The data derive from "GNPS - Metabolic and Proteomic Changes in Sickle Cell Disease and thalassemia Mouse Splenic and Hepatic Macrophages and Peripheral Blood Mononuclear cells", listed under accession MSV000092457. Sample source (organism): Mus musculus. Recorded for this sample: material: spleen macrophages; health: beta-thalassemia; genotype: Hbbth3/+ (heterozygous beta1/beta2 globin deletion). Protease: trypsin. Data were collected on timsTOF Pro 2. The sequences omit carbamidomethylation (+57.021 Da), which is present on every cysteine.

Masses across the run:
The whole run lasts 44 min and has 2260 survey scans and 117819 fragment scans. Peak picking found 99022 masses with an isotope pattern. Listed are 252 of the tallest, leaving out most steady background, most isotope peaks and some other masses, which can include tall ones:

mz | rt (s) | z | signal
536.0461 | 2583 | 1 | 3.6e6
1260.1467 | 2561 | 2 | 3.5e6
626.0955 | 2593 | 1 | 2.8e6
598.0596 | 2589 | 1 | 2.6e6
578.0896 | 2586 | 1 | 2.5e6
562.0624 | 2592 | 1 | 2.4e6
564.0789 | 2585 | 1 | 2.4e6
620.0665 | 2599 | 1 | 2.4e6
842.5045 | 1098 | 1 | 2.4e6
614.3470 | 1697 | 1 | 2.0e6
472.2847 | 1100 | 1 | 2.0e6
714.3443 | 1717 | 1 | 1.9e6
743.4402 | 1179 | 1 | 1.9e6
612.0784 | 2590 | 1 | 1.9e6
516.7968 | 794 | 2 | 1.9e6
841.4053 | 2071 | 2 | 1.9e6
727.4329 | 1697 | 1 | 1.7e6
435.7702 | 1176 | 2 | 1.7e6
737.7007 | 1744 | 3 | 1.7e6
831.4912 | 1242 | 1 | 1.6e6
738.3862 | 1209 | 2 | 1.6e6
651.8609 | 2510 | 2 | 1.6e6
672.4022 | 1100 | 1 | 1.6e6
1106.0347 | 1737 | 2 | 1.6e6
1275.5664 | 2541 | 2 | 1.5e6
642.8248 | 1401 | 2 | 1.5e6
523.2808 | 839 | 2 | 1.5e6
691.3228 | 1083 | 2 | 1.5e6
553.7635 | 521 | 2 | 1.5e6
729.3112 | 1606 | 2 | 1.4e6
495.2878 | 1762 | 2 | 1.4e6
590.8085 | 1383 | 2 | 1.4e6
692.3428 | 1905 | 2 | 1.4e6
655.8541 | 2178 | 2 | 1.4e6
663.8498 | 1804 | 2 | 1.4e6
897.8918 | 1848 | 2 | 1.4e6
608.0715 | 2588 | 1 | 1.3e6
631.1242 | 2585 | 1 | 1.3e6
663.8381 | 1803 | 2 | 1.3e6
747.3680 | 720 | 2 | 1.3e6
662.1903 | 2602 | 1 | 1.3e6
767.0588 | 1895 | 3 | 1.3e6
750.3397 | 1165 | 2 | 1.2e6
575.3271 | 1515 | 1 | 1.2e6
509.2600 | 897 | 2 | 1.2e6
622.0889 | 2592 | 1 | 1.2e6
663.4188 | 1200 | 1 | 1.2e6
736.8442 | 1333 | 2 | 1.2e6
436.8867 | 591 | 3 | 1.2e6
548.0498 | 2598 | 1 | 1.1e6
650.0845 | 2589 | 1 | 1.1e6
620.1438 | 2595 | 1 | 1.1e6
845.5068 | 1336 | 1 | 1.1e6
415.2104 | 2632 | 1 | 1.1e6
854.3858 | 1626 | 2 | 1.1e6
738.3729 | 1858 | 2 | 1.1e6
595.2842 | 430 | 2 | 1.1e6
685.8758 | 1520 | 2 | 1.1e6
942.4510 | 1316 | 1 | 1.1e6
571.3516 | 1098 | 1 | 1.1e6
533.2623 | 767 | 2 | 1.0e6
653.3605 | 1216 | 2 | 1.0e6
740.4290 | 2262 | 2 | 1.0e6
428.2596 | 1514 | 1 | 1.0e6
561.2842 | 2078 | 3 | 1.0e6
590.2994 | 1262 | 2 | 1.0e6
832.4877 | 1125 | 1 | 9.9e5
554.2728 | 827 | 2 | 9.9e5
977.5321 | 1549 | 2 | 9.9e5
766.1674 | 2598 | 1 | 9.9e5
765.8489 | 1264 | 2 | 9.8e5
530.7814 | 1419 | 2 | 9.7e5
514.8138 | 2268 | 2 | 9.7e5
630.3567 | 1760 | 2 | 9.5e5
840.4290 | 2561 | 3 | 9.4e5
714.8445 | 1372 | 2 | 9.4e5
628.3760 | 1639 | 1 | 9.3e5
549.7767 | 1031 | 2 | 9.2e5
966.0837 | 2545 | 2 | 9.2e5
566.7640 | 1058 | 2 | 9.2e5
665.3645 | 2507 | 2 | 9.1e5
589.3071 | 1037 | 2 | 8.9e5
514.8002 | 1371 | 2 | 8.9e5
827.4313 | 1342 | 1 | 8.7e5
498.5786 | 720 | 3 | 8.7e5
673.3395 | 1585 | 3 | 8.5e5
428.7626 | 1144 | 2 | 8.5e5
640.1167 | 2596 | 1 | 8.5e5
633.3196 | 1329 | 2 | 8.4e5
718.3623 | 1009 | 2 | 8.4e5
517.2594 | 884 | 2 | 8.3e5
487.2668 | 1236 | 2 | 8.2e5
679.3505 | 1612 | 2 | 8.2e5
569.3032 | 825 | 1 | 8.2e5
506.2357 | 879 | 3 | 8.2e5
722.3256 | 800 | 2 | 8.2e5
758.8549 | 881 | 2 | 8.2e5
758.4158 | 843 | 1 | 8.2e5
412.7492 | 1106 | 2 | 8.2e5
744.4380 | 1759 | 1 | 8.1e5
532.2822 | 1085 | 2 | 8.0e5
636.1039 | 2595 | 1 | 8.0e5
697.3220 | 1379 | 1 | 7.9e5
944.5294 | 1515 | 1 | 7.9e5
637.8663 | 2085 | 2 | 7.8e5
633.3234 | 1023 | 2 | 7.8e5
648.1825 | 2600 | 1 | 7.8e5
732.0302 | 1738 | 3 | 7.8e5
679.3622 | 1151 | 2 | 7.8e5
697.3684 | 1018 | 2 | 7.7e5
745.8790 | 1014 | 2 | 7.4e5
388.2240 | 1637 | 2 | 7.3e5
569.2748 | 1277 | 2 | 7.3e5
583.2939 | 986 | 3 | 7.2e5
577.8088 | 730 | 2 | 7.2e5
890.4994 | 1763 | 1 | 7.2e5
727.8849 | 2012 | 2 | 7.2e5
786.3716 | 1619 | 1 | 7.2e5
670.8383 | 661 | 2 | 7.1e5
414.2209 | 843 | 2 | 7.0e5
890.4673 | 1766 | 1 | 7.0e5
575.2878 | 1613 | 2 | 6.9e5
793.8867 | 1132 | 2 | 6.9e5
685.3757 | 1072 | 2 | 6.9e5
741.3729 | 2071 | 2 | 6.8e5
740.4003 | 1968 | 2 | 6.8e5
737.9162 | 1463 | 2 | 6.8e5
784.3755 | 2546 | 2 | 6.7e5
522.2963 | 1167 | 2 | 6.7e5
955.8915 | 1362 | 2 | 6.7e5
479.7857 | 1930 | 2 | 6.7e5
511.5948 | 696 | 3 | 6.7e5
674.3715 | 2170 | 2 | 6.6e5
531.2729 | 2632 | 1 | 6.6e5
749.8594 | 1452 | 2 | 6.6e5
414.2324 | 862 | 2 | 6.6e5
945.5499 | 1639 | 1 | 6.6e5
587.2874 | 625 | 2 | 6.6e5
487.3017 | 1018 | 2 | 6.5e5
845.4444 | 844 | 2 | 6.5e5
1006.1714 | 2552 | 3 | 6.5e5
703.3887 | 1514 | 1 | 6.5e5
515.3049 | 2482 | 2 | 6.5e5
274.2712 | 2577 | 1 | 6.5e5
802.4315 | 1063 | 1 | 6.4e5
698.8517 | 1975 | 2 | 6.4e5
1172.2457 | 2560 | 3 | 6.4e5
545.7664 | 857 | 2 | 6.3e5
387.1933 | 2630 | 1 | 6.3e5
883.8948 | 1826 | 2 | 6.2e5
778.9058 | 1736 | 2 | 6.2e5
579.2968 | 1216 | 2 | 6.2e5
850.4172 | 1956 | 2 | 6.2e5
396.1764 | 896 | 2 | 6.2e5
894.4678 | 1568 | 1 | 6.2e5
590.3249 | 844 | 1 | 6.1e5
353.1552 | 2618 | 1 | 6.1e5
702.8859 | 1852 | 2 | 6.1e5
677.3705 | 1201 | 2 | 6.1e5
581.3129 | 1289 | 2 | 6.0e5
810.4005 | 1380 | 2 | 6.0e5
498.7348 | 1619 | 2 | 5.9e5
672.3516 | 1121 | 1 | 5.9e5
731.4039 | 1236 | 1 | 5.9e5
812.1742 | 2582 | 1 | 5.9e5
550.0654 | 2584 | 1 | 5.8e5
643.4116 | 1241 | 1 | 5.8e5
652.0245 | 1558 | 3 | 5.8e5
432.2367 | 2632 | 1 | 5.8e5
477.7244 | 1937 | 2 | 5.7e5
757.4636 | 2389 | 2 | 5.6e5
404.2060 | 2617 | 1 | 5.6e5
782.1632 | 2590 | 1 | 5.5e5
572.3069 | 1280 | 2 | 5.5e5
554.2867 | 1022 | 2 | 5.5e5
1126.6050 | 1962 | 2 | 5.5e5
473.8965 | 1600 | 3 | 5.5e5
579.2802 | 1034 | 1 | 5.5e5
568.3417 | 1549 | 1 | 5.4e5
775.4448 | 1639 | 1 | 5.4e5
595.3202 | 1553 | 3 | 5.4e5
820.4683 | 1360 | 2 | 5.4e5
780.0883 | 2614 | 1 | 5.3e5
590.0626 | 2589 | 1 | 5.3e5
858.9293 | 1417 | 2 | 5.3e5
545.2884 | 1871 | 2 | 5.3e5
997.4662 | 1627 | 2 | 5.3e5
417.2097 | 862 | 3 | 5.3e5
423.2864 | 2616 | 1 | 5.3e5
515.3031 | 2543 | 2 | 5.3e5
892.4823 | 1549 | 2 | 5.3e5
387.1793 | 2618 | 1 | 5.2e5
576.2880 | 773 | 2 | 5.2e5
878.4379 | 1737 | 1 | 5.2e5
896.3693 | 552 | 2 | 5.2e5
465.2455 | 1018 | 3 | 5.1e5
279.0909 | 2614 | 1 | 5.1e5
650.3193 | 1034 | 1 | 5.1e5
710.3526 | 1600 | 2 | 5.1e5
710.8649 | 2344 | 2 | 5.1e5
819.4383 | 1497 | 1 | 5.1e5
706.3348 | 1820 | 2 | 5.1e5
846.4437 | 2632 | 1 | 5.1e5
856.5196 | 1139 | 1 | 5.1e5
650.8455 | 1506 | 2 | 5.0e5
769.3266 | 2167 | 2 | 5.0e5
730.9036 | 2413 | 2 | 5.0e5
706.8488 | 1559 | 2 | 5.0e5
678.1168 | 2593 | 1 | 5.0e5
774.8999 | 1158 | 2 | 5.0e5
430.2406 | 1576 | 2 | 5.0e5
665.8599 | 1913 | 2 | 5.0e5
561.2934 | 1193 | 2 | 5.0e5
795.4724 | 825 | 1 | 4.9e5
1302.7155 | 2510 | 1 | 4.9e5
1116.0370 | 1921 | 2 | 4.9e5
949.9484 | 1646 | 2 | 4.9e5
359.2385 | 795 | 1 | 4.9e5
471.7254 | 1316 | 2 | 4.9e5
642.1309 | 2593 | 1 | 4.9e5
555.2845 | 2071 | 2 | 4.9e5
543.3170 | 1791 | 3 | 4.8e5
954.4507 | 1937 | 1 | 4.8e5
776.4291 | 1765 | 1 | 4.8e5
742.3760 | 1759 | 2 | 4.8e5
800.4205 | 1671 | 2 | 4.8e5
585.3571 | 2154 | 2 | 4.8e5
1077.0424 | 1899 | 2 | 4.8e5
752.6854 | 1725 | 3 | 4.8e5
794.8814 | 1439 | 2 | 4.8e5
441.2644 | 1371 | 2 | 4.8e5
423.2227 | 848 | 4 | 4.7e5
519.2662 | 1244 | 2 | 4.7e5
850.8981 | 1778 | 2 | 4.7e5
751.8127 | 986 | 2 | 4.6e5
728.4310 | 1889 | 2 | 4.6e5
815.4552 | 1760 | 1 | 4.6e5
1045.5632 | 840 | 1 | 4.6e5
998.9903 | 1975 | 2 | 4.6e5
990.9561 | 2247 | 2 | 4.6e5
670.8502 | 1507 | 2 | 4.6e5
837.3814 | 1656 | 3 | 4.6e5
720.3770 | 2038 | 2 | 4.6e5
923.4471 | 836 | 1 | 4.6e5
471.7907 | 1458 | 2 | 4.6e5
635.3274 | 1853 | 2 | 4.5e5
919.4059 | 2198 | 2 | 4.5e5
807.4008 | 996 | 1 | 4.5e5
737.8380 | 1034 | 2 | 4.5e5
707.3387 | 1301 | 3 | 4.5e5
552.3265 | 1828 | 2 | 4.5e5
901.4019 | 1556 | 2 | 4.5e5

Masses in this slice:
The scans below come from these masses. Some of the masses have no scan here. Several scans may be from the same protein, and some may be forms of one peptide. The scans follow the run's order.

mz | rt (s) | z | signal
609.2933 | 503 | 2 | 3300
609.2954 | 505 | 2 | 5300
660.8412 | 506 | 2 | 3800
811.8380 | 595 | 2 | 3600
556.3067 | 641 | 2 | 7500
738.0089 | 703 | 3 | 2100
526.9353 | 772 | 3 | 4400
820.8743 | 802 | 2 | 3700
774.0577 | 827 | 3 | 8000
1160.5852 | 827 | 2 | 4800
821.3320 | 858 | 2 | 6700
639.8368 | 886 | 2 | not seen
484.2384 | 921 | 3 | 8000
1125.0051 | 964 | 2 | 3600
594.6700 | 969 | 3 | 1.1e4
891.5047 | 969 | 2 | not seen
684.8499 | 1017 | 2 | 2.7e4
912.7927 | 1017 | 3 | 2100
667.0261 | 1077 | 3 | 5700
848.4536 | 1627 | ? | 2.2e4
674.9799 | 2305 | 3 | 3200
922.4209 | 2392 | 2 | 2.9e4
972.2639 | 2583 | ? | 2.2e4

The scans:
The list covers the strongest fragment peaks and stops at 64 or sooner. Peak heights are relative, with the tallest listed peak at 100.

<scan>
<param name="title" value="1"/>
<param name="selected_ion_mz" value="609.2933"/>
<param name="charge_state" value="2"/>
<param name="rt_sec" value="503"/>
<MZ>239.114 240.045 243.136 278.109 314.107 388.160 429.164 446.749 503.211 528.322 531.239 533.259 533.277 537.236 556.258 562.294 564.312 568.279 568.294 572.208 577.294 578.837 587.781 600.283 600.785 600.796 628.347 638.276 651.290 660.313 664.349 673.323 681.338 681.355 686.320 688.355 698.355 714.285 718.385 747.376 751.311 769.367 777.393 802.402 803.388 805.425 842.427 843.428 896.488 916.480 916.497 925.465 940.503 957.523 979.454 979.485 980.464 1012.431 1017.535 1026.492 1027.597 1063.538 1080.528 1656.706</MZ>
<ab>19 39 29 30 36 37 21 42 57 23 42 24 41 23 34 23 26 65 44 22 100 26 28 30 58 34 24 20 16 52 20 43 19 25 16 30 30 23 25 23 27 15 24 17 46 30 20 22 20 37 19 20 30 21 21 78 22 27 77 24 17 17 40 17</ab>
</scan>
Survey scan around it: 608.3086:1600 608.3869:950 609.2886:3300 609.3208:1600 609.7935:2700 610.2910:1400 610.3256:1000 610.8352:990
Interpretation: HTLVETM(+15.99)NEK, 0.90
Matched peaks:
239.114: b2
537.236: y4
562.294: b5-H2O
577.294: prec-CH4SO++
600.283: prec-H2O++
600.785: prec-NH3++
638.276: y5
681.355: b6
979.485: y8
1080.528: y9

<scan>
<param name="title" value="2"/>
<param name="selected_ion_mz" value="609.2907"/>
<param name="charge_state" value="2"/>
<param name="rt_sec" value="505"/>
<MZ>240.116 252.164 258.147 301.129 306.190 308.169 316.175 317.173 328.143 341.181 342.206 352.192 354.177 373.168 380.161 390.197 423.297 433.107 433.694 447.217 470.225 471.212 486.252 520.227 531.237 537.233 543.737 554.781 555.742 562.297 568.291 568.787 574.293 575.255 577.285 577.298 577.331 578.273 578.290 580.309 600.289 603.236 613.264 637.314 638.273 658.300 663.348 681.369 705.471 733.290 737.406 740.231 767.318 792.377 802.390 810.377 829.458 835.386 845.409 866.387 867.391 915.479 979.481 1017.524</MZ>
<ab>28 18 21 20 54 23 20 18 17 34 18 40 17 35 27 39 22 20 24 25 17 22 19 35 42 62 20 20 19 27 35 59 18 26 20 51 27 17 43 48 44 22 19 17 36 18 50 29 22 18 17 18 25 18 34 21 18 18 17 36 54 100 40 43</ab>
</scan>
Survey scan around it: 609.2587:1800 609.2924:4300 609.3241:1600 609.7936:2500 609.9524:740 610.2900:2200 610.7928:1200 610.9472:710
The same precursor as scan 1 and at about the same time. The peaks in common include scan 1's b6, y4, y5 and y8.
Interpretation: HTLVETM(+15.99)NEK, 0.99
Matched peaks:
258.147: y2-H2O
341.181: b6++
352.192: b3
373.168: y3-NH3
390.197: y3
433.694: y7++
537.233: y4
562.297: b5-H2O
577.298: prec-CH4SO++
580.309: b5
600.289: prec-H2O++
638.273: y5
663.348: b6-H2O
681.369: b6
767.318: y6
802.390: y7-CH4SO
810.377: b7-H2O
866.387: y7
915.479: y8-CH4SO
979.481: y8

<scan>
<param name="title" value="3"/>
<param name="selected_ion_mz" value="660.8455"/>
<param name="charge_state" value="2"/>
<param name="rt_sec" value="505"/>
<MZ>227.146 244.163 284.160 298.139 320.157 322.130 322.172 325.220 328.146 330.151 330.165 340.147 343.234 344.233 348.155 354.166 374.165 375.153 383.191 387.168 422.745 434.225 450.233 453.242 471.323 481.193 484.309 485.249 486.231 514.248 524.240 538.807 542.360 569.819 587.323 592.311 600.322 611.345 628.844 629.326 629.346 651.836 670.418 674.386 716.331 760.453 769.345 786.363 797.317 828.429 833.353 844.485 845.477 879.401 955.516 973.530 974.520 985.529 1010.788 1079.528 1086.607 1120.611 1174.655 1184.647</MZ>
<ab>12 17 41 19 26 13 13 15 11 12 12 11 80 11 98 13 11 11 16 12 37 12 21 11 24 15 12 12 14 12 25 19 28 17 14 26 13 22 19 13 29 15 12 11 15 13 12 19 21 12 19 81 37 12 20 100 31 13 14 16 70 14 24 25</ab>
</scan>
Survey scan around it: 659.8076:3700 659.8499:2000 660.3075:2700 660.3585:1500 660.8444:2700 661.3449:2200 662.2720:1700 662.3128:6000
Interpretation: M(+15.99)SLESSQAKPVK, 0.99
Matched peaks:
284.160: b3-CH4SO
320.157: a3
325.220: y3-H2O
330.151: b3-H2O
330.165: int. SLE
343.234: y3
348.155: b3
374.165: int. SSQA
422.745: y8++
471.323: y4
542.360: y5
587.323: y11++
628.844: prec-CH4SO++
629.346: prec-CH4SO++ 13C
651.836: prec-H2O++
670.418: y6
844.485: y8
955.516: y9-H2O
973.530: y9
1086.607: y10

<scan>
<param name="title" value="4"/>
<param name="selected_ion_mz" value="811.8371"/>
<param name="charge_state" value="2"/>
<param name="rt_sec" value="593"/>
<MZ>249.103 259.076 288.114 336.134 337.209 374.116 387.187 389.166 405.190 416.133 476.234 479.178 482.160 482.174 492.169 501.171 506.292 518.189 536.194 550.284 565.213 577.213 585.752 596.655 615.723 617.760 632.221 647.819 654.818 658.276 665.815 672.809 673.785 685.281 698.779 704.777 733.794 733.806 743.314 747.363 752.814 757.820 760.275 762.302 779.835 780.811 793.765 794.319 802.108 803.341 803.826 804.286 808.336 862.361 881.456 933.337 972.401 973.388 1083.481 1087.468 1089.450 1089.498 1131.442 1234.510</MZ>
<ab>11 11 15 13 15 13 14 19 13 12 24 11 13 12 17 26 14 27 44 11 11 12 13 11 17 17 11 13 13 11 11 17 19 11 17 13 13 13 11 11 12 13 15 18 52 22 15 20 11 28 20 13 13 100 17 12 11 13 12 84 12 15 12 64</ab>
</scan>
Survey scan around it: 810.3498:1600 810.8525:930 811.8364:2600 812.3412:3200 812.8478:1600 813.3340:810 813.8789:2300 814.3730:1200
Interpretation: GTTEM(+15.99)PQPCEAEEK, 0.90
Matched peaks:
387.187: y3-H2O
389.166: b4
476.234: y4
479.178: int. TTEM(+15.99)
518.189: b5-H2O
536.194: b5
617.760: y10++
779.835: prec-CH4SO++
862.361: y7
972.401: y8-H2O
973.388: y8-NH3
1087.468: y9
1234.510: y10

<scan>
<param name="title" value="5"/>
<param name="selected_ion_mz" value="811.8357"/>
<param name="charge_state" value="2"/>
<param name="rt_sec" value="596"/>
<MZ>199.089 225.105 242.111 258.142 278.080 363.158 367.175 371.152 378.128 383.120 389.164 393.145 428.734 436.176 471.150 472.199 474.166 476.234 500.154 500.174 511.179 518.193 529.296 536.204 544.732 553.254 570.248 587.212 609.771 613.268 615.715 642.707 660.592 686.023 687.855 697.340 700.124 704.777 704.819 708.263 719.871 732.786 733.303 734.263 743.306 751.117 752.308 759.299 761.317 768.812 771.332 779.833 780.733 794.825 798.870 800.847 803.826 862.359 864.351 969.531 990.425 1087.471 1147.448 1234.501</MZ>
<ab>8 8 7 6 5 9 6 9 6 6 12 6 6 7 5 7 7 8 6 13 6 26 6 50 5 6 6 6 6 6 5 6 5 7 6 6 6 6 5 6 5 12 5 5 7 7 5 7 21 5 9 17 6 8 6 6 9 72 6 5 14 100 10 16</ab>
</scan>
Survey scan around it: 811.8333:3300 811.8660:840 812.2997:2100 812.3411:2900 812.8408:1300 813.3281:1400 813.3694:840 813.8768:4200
The same precursor as scan 4 and at about the same time. Recurring here: scan 4's b4, b5, y4, y7, y9 and y10.
Interpretation: GTTEM(+15.99)PQPCEAEEK, 0.90
Matched peaks:
242.111: b3-H2O
258.142: y2-H2O
371.152: b4-H2O
389.164: b4
476.234: y4
518.193: b5-H2O
536.204: b5
587.212: int. PCEAE
743.306: b7-H2O
761.317: b7
779.833: prec-CH4SO++
862.359: y7
990.425: y8
1087.471: y9
1147.448: b10
1234.501: y10

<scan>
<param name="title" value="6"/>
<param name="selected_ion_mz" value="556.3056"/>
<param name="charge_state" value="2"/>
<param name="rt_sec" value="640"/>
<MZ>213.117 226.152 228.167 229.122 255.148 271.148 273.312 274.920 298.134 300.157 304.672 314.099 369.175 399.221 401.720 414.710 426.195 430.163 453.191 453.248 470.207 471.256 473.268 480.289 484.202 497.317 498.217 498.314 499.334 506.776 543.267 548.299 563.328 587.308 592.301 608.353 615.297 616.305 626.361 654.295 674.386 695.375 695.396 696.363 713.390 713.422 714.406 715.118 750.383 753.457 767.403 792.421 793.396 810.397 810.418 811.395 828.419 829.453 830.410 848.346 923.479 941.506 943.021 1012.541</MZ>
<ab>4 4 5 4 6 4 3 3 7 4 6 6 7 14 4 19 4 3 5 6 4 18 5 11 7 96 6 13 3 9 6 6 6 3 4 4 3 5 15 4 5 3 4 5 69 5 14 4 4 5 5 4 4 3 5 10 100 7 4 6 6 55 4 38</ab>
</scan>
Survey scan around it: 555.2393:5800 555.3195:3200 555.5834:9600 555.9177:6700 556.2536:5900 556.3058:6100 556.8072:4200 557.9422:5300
Interpretation: VALDSEPKPR, 0.99
Matched peaks:
226.152: int. PK
255.148: y2-NH3
300.157: int. ALD
399.221: b4
414.710: y7++
471.256: y8++
480.289: y4-NH3
497.317: y4
506.776: y9++
608.353: y5-H2O
615.297: b6
626.361: y5
695.375: y6-H2O
696.363: y6-NH3
713.390: y6
810.418: y7-H2O
811.395: y7-NH3
828.419: y7
923.479: y8-H2O
941.506: y8
1012.541: y9

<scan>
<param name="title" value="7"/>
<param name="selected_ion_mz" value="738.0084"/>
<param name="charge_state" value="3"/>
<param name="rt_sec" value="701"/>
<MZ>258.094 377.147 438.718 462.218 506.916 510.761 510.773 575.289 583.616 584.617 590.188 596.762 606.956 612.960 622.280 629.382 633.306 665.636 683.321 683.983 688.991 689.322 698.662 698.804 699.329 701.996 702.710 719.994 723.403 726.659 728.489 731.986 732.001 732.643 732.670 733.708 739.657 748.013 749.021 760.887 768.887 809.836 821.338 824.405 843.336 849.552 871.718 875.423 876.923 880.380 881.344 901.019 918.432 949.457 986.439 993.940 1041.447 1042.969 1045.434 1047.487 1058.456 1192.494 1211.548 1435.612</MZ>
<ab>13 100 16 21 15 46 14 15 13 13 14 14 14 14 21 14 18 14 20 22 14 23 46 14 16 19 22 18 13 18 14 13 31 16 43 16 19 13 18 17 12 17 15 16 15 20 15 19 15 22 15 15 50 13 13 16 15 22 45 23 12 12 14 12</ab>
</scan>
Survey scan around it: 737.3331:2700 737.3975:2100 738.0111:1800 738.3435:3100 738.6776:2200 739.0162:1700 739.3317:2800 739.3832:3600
Interpretation: KPTSNLHNQFTTGHANSPCT, 0.75
Matched peaks:
377.147: y3
510.761: b9++
575.289: b10-H2O++
596.762: y11++
732.001: prec-H2O+++
843.336: y8
875.423: b8-NH3
918.432: b17++
993.940: y18++
1045.434: y10
1192.494: y11

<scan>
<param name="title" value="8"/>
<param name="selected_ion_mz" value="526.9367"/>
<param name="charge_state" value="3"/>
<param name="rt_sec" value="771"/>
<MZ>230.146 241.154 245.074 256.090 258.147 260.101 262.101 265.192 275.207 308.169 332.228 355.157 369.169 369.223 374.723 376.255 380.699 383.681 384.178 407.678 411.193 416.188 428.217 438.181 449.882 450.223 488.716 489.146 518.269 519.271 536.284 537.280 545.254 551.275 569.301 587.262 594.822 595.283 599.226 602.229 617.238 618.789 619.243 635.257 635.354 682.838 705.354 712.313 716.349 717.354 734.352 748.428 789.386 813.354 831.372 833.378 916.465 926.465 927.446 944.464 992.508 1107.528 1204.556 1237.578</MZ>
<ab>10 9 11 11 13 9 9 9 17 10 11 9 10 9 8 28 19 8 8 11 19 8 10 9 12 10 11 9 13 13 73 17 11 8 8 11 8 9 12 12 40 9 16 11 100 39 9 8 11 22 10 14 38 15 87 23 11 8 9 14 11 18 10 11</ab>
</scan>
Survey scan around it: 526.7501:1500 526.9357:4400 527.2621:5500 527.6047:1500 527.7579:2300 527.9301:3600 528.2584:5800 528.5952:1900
Interpretation: TLKEDEDIVCTKK, 0.99
Matched peaks:
245.074: int. ED
275.207: y2
374.723: y6++
376.255: y3
407.678: b7-NH3++
416.188: b7++
489.146: int. EDED
518.269: y4-H2O
536.284: y4
618.789: y10++
635.354: y5
682.838: y11++
716.349: b6
748.428: y6
813.354: b7-H2O
831.372: b7
916.465: a8
944.464: b8
992.508: y8
1107.528: y9

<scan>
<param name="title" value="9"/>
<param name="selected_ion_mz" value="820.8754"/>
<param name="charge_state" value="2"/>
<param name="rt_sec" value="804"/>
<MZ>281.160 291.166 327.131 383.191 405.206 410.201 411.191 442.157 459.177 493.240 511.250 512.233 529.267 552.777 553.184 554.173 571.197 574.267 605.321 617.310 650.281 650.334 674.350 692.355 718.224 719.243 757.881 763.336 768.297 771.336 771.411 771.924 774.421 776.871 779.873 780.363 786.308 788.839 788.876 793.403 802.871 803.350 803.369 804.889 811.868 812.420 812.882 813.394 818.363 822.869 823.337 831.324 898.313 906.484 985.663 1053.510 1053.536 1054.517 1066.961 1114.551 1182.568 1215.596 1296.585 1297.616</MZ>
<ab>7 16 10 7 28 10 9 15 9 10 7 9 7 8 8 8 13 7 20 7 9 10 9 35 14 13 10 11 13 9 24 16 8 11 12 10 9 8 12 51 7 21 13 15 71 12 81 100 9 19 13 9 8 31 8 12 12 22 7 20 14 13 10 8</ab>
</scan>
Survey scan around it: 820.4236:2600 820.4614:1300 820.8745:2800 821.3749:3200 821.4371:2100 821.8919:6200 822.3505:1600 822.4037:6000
Interpretation: QSENEM(+15.99)LTSTVNGSK, 0.99
Matched peaks:
291.166: y3
327.131: b3-H2O
405.206: y4
442.157: b4-NH3
459.177: b4
571.197: b5-NH3
605.321: y6
674.350: y7-H2O
692.355: y7
718.224: b6-NH3
788.876: prec-CH4SO++
793.403: y8
811.868: prec-H2O++
831.324: b7-NH3
906.484: y9
1053.536: y10
1182.568: y11
1296.585: y12

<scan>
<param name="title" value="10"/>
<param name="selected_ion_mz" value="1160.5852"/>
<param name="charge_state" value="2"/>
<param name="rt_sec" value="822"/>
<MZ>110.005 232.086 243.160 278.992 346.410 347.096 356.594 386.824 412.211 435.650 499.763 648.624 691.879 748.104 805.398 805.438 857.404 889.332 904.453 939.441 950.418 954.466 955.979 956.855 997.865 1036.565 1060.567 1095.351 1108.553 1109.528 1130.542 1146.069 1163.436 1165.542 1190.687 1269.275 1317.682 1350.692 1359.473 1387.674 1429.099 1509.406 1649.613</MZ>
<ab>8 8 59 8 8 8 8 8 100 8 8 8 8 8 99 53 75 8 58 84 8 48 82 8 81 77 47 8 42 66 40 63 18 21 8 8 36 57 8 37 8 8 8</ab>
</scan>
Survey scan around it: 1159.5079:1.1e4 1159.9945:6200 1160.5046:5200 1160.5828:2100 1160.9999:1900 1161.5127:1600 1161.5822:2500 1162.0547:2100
Interpretation: SPQVTTENITTNTKPQTSTSGK, 0.90
Matched peaks:
412.211: b4
805.398: y8
857.404: b8
904.453: y17++
955.979: b18-H2O++
1108.553: y21-NH3++
1350.692: y13
1387.674: b13

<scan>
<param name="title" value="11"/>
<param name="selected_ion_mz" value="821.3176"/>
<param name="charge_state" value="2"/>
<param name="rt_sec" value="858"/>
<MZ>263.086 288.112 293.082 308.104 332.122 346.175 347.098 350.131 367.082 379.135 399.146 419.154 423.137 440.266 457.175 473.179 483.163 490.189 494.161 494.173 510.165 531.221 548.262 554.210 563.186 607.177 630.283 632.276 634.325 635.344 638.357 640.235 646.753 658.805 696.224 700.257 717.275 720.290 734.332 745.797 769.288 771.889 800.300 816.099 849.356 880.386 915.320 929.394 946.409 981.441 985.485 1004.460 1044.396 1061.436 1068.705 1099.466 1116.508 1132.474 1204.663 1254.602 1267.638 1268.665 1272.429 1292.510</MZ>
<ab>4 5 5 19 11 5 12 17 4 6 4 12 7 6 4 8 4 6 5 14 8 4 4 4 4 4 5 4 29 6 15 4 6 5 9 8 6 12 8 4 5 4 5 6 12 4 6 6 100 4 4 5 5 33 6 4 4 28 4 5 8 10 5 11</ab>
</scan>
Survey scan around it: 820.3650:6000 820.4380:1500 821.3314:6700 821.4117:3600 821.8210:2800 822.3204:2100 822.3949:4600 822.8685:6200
Interpretation: DSFCADPDGEGQDTK, 0.99
Matched peaks:
308.104: int. FC
332.122: b3-H2O
347.098: int. CAD
350.131: b3
494.173: int. FCAD
510.165: b4
531.221: y10++
548.262: y5
563.186: b5-H2O
646.753: y12++
696.224: b6
720.290: y13++
734.332: y7
849.356: y8
946.409: y9
1061.436: y10
1132.474: y11
1292.510: y12

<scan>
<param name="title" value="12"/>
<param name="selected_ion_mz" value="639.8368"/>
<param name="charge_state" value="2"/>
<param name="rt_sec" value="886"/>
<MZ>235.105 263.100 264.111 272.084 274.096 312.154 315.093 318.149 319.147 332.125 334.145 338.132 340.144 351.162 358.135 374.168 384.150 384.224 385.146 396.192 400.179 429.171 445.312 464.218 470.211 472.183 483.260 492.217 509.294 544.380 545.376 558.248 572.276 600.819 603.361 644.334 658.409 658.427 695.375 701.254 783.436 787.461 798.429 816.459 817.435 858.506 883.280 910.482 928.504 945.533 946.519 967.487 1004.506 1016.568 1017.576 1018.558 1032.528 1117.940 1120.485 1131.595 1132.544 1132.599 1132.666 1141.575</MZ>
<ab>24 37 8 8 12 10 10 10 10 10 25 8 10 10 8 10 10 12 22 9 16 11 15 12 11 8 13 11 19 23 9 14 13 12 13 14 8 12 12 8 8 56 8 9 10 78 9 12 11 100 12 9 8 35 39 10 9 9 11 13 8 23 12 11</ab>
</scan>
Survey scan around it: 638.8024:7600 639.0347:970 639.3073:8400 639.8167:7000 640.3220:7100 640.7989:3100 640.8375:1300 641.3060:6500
Interpretation: FDASAENVGIKK, 0.99
Matched peaks:
235.105: a2
263.100: b2
334.145: b3
384.224: int. NVGI
400.179: int. ENVG
445.312: y4
492.217: b5
544.380: y5
658.427: y6
787.461: y7
858.506: y8
928.504: y9-NH3
945.533: y9
1016.568: y10
1017.576: y10 13C
1131.595: y11
1132.544: b11

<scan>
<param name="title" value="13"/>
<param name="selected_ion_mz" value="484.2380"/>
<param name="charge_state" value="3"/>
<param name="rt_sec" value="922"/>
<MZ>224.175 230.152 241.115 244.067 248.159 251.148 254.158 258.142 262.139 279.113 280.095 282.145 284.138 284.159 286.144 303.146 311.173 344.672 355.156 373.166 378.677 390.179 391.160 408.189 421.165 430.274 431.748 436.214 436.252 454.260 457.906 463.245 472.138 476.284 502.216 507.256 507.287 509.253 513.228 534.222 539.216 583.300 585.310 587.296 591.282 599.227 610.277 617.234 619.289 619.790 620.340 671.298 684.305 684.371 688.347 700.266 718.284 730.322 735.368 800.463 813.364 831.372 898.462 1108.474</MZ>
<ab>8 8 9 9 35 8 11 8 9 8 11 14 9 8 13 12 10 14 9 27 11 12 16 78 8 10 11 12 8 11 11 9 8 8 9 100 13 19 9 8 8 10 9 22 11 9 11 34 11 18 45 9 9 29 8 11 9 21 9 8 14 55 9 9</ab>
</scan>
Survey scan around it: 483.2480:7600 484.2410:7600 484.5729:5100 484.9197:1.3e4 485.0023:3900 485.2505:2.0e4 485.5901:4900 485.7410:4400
Compared with scan 8, this peptide measures about 128.10 Da lighter. Recurring here: scan 8's b7. Shifted by that mass: that scan's y3 to 248.159 (y2 here), y4 to 408.189 (y3 here), y5 to 507.256 (y4 here), y6 to 620.340 (y5 here).
Interpretation: TLKEDEDIVCTK, 0.99
Matched peaks:
248.159: y2
258.142: int. KE
373.166: int. KED
390.179: y3-H2O
391.160: y3-NH3
408.189: y3
454.260: b4-H2O
507.256: y4
587.296: b5
610.277: y10-NH3++
620.340: y5
735.368: y6
813.364: b7-H2O
831.372: b7
1108.474: y9

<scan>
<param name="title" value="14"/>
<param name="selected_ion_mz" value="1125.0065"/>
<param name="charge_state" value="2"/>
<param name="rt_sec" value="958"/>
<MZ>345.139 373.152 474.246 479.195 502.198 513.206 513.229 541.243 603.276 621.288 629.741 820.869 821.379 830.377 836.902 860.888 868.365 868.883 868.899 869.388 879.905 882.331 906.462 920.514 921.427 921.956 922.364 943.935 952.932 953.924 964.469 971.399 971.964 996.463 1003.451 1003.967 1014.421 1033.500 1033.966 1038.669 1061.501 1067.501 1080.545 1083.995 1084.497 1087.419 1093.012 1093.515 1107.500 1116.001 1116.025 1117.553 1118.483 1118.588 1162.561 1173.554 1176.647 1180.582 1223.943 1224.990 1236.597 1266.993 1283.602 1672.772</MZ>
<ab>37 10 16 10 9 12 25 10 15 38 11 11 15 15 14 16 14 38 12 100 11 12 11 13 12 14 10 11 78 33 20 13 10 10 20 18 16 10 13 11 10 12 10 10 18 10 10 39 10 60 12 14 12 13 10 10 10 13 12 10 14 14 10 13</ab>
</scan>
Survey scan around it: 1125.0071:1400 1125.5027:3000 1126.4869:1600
Interpretation: DAGTPAPM(+15.99)QEGNGTTAIM(+15.99)ETPK, 0.90
Matched peaks:
345.139: b4
373.152: int. PM(+15.99)Q
502.198: int. PM(+15.99)QE
513.229: b6
541.243: int. PAPM(+15.99)Q
603.276: y5-H2O
621.288: y5
821.379: b9-CH4SO
868.365: b9-NH3
868.899: y16++
906.462: y8
943.935: y18-H2O++
952.932: y18++
1003.451: y19++
1014.421: b10
1067.501: y21++
1093.012: prec-CH4SO++
1116.001: prec-H2O++
1672.772: y16-CH4SO

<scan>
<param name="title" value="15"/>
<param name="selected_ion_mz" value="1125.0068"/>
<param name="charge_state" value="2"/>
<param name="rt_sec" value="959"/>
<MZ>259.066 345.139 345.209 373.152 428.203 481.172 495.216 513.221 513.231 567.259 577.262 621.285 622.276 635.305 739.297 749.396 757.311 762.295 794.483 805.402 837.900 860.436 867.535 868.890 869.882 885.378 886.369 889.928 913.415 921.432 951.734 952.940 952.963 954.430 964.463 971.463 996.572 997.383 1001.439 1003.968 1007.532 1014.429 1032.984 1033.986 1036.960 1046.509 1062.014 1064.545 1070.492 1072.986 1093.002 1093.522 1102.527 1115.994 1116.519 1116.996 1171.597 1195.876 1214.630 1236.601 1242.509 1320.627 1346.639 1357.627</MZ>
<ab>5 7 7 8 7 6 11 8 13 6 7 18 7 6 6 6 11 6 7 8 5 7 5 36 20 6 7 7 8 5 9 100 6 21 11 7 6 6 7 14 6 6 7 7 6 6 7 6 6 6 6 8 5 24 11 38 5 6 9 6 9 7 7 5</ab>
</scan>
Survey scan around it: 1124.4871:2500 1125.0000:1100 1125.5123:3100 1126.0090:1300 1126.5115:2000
Same precursor as scan 14 and at about the same time. Recurring here: scan 14's b4, b6, b10, y5, y16++ and y18++.
Interpretation: DAGTPAPM(+15.99)QEGNGTTAIM(+15.99)ETPK, 0.90
Matched peaks:
345.139: b4
345.209: y3
373.152: int. PM(+15.99)Q
495.216: b6-H2O
513.231: b6
621.285: y5
739.297: b8-H2O
757.311: b8
805.402: y7
868.890: y16++
885.378: b9
952.940: y18++
997.383: b10-NH3
1014.429: b10
1046.509: y10-H2O
1064.545: y10
1093.002: prec-CH4SO++
1115.994: prec-H2O++
1171.597: y12-CH4SO
1242.509: b13
1346.639: y13-H2O

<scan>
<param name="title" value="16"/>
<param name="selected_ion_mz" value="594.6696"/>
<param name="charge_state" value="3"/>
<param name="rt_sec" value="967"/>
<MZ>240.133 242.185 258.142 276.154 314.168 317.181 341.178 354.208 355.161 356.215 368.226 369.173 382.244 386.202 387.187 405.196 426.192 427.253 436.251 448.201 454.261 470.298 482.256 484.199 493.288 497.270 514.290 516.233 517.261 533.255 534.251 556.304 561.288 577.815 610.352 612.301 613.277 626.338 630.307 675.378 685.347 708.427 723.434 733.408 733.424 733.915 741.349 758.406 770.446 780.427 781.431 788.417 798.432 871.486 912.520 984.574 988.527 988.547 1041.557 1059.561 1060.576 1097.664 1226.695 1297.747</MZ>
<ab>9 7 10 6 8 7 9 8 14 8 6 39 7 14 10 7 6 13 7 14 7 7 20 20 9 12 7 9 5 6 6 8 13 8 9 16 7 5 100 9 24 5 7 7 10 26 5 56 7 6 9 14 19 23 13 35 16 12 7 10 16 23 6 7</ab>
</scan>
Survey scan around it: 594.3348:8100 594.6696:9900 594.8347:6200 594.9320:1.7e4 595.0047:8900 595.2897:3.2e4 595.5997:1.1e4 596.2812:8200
Interpretation: TSKPAAEILIKPQEEK, 0.99
Matched peaks:
240.133: int. PAA
242.185: int. IK
258.142: y2-H2O
276.154: y2
314.168: int. AEI
317.181: b3
355.161: int. PQE
356.215: int. EIL
368.226: int. KPAA
369.173: int. PAAE
387.187: y3-H2O
405.196: y3
427.253: int. AEIL
436.251: y7++
482.256: int. PAAEI
484.199: int. PQEE
516.233: y4-NH3
533.255: y4
556.304: b6
612.301: y5-H2O
613.277: y5-NH3
630.307: y5
685.347: b7
733.424: y13++
758.406: y6
780.427: b8-H2O
798.432: b8
871.486: y7
984.574: y8
1097.664: y9
1226.695: y10
1297.747: y11

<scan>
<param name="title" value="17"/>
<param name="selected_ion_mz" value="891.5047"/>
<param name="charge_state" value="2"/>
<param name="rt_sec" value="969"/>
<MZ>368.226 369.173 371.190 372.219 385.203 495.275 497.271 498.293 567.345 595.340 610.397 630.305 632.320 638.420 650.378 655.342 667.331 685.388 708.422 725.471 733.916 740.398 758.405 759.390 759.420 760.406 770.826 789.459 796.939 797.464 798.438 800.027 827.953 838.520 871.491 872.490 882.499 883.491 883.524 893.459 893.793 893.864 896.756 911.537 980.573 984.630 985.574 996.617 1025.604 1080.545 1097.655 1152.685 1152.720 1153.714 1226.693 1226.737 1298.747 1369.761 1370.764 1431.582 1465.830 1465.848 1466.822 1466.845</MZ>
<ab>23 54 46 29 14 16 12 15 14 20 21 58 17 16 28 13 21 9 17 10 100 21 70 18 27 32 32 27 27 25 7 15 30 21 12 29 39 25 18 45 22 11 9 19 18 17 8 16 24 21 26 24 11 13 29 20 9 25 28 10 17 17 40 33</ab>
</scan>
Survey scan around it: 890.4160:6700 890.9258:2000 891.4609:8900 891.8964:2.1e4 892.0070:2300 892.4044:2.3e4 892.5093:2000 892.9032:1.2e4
The same neutral mass as scan 16, at another charge and at about the same time. Recurring here: scan 16's b8, y5, y6, y7, y9 and y10.
Interpretation: TSKPAAEILIKPQEEK, 0.99
Matched peaks:
630.305: y5
667.331: b7-H2O
740.398: y6-H2O
758.405: y6
797.464: y14++
798.438: b8
871.491: y7
882.499: prec-H2O++
1097.655: y9
1152.685: b11
1226.693: y10
1465.830: y13

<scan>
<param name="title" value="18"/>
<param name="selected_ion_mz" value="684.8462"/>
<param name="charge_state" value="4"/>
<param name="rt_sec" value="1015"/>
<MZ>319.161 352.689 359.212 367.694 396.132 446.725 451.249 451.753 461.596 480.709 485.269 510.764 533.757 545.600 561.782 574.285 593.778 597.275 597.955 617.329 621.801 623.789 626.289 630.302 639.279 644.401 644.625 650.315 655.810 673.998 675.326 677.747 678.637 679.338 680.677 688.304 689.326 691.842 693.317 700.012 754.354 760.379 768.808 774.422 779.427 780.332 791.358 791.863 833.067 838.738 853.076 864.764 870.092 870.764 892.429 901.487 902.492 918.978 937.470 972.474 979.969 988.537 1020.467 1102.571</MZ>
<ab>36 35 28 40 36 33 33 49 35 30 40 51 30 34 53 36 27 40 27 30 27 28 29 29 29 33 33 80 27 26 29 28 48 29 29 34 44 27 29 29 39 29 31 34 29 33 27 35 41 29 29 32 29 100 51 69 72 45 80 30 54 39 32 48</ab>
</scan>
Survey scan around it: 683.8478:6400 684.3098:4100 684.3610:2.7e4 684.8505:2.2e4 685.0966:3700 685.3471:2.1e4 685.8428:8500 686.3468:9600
Interpretation: KPTSNLHNQFTTGHANSPCTIVVGR, 0.90
Matched peaks:
451.249: y8++
510.764: b9++
545.600: b15+++
644.401: y6
870.092: y24+++
901.487: y8
902.492: y8 13C
979.969: y18++
988.537: y9
1102.571: y10

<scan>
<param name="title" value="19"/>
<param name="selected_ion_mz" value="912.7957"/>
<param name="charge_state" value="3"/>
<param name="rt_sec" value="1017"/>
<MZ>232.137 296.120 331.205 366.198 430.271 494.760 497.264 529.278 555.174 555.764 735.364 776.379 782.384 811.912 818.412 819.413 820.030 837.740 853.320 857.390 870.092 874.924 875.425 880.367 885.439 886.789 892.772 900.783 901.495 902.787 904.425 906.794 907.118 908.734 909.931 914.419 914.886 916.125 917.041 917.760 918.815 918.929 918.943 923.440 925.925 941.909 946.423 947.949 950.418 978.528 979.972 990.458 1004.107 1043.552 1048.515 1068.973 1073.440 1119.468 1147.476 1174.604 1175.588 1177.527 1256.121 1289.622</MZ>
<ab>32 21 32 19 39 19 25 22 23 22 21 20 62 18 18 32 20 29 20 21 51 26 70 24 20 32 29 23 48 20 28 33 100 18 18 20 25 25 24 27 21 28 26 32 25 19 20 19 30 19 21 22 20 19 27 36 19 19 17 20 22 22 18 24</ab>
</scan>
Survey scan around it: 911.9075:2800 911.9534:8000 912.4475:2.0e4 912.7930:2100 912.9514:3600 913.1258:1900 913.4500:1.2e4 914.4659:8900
The same neutral mass as scan 18, at another charge and at about the same time. Shared peaks include that scan's y8, y18++ and y24+++.
Interpretation: KPTSNLHNQFTTGHANSPCTIVVGR, 0.90
Matched peaks:
232.137: y2
331.205: y3
430.271: y4
494.760: y9++
776.379: y15-H2O++
782.384: b14++
837.740: y23+++
870.092: y24+++
874.924: b16++
875.425: b8-NH3
901.495: y8
906.794: prec-H2O+++
907.118: prec-NH3+++
909.931: b17-NH3++
979.972: y18++
1048.515: y19++
1256.121: y23++

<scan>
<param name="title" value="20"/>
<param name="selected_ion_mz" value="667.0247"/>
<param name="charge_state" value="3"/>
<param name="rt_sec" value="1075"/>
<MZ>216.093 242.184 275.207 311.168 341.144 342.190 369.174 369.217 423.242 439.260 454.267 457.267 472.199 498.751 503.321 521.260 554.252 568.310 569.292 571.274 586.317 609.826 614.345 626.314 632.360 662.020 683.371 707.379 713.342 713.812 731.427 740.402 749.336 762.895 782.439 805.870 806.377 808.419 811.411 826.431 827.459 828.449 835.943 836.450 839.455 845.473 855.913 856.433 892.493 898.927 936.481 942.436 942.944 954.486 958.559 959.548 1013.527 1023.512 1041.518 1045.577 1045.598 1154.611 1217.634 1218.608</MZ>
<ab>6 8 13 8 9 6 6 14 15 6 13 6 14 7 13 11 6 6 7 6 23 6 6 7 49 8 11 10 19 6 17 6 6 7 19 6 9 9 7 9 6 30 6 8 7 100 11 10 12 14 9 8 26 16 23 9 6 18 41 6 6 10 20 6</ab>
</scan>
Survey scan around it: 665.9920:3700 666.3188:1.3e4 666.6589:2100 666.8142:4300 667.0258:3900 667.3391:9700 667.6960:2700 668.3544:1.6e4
Interpretation: NTLKEPVGDSINVEEVKK, 0.99
Matched peaks:
242.184: int. LK
275.207: y2
311.168: b3-H2O
342.190: b6++
369.174: int. PVGD
423.242: y7++
439.260: b4-H2O
454.267: int. KEPV
472.199: int. NVEE
503.321: y4
521.260: b10++
568.310: b5-H2O
569.292: b5-NH3
586.317: b5
614.345: y5-H2O
626.314: b12-NH3++
632.360: y5
683.371: b6
707.379: y13++
731.427: y6
762.895: y14-H2O++
782.439: b7
827.459: y7-H2O
828.449: y7-NH3
835.943: y15++
836.450: y15++ 13C
839.455: b8
845.473: y7
892.493: y16++
936.481: b9-H2O
954.486: b9
958.559: y8
1013.527: a10
1023.512: b10-H2O
1041.518: b10
1045.598: y9
1154.611: b11
1217.634: y11

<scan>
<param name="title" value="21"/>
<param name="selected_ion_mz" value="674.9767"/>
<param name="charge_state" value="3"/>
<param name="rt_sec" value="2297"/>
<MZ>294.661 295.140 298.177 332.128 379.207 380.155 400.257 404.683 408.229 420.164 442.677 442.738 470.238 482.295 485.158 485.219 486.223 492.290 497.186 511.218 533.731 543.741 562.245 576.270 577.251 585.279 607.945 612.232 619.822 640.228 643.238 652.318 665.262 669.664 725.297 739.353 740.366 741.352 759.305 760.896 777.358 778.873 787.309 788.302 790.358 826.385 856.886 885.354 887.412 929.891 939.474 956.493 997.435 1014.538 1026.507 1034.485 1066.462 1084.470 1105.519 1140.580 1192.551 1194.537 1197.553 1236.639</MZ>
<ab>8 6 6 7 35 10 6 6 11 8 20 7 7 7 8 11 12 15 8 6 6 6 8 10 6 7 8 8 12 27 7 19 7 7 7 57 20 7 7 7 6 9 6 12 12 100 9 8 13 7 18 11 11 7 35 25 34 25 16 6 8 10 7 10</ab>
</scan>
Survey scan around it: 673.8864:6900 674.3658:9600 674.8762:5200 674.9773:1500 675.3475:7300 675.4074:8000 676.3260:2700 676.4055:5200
Interpretation: SGDDGAHFPLSLSSCLFGR, 0.99
Matched peaks:
298.177: int. PLS
379.207: y3
442.677: b9++
470.238: y8++
485.158: b6-H2O
492.290: y4
533.731: b11-H2O++
612.232: a7
640.228: b7
652.318: y5
739.353: y6
759.305: a8
760.896: y13++
787.309: b8
826.385: y7
887.412: b17-H2O++
939.474: y8
997.435: b10
1026.507: y9
1066.462: b11-H2O
1084.470: b11
1197.553: b12
1236.639: y11

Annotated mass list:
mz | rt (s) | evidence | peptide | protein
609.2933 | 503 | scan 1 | HTLVETM(+15.99)NEK | Mki67
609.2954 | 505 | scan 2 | HTLVETM(+15.99)NEK | Mki67
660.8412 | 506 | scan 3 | M(+15.99)SLESSQAKPVK | Mki67
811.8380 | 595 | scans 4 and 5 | GTTEM(+15.99)PQPCEAEEK | Mki67
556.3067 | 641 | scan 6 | VALDSEPKPR | Mki67
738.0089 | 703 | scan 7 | KPTSNLHNQFTTGHANSPCT (uncertain) | Mki67, if the peptide is right
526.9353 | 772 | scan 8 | TLKEDEDIVCTKK | Mki67
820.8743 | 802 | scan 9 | QSENEM(+15.99)LTSTVNGSK | Mki67
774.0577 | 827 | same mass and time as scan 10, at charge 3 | SPQVTTENITTNTKPQTSTSGK | Mki67
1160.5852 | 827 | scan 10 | SPQVTTENITTNTKPQTSTSGK | Mki67
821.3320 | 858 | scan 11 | DSFCADPDGEGQDTK | Mki67
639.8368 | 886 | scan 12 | FDASAENVGIKK | Mki67
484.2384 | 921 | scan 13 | TLKEDEDIVCTK | Mki67
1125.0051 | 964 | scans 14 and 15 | DAGTPAPM(+15.99)QEGNGTTAIM(+15.99)ETPK | Mki67
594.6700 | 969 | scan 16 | TSKPAAEILIKPQEEK | Mki67
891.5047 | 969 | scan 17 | TSKPAAEILIKPQEEK | Mki67
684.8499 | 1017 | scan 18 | KPTSNLHNQFTTGHANSPCTIVVGR | Mki67
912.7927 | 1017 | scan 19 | KPTSNLHNQFTTGHANSPCTIVVGR | Mki67
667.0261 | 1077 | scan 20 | NTLKEPVGDSINVEEVKK | Mki67
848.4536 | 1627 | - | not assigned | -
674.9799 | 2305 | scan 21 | SGDDGAHFPLSLSSCLFGR | Mki67
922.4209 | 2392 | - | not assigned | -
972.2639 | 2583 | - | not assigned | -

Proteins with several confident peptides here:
- Scans 1, 2, 3, 4, 5, 6, 8, 9, 10, 11, 12, 13, 14, 15, 16, 17, 18, 19, 20 and 21: 15 peptides of Proliferation marker protein Ki-67 (Mki67, E9PVX6). These scans cover residues 13-31, 127-141, 637-661, 822-831, 1000-1021, 1061-1075, 1276-1297, 2178-2189, 2691-2708, 3041-3052, 3093-3122, 3140-3149 and 3160-3172 of its 3177 residues. Scan 7 may belong here too.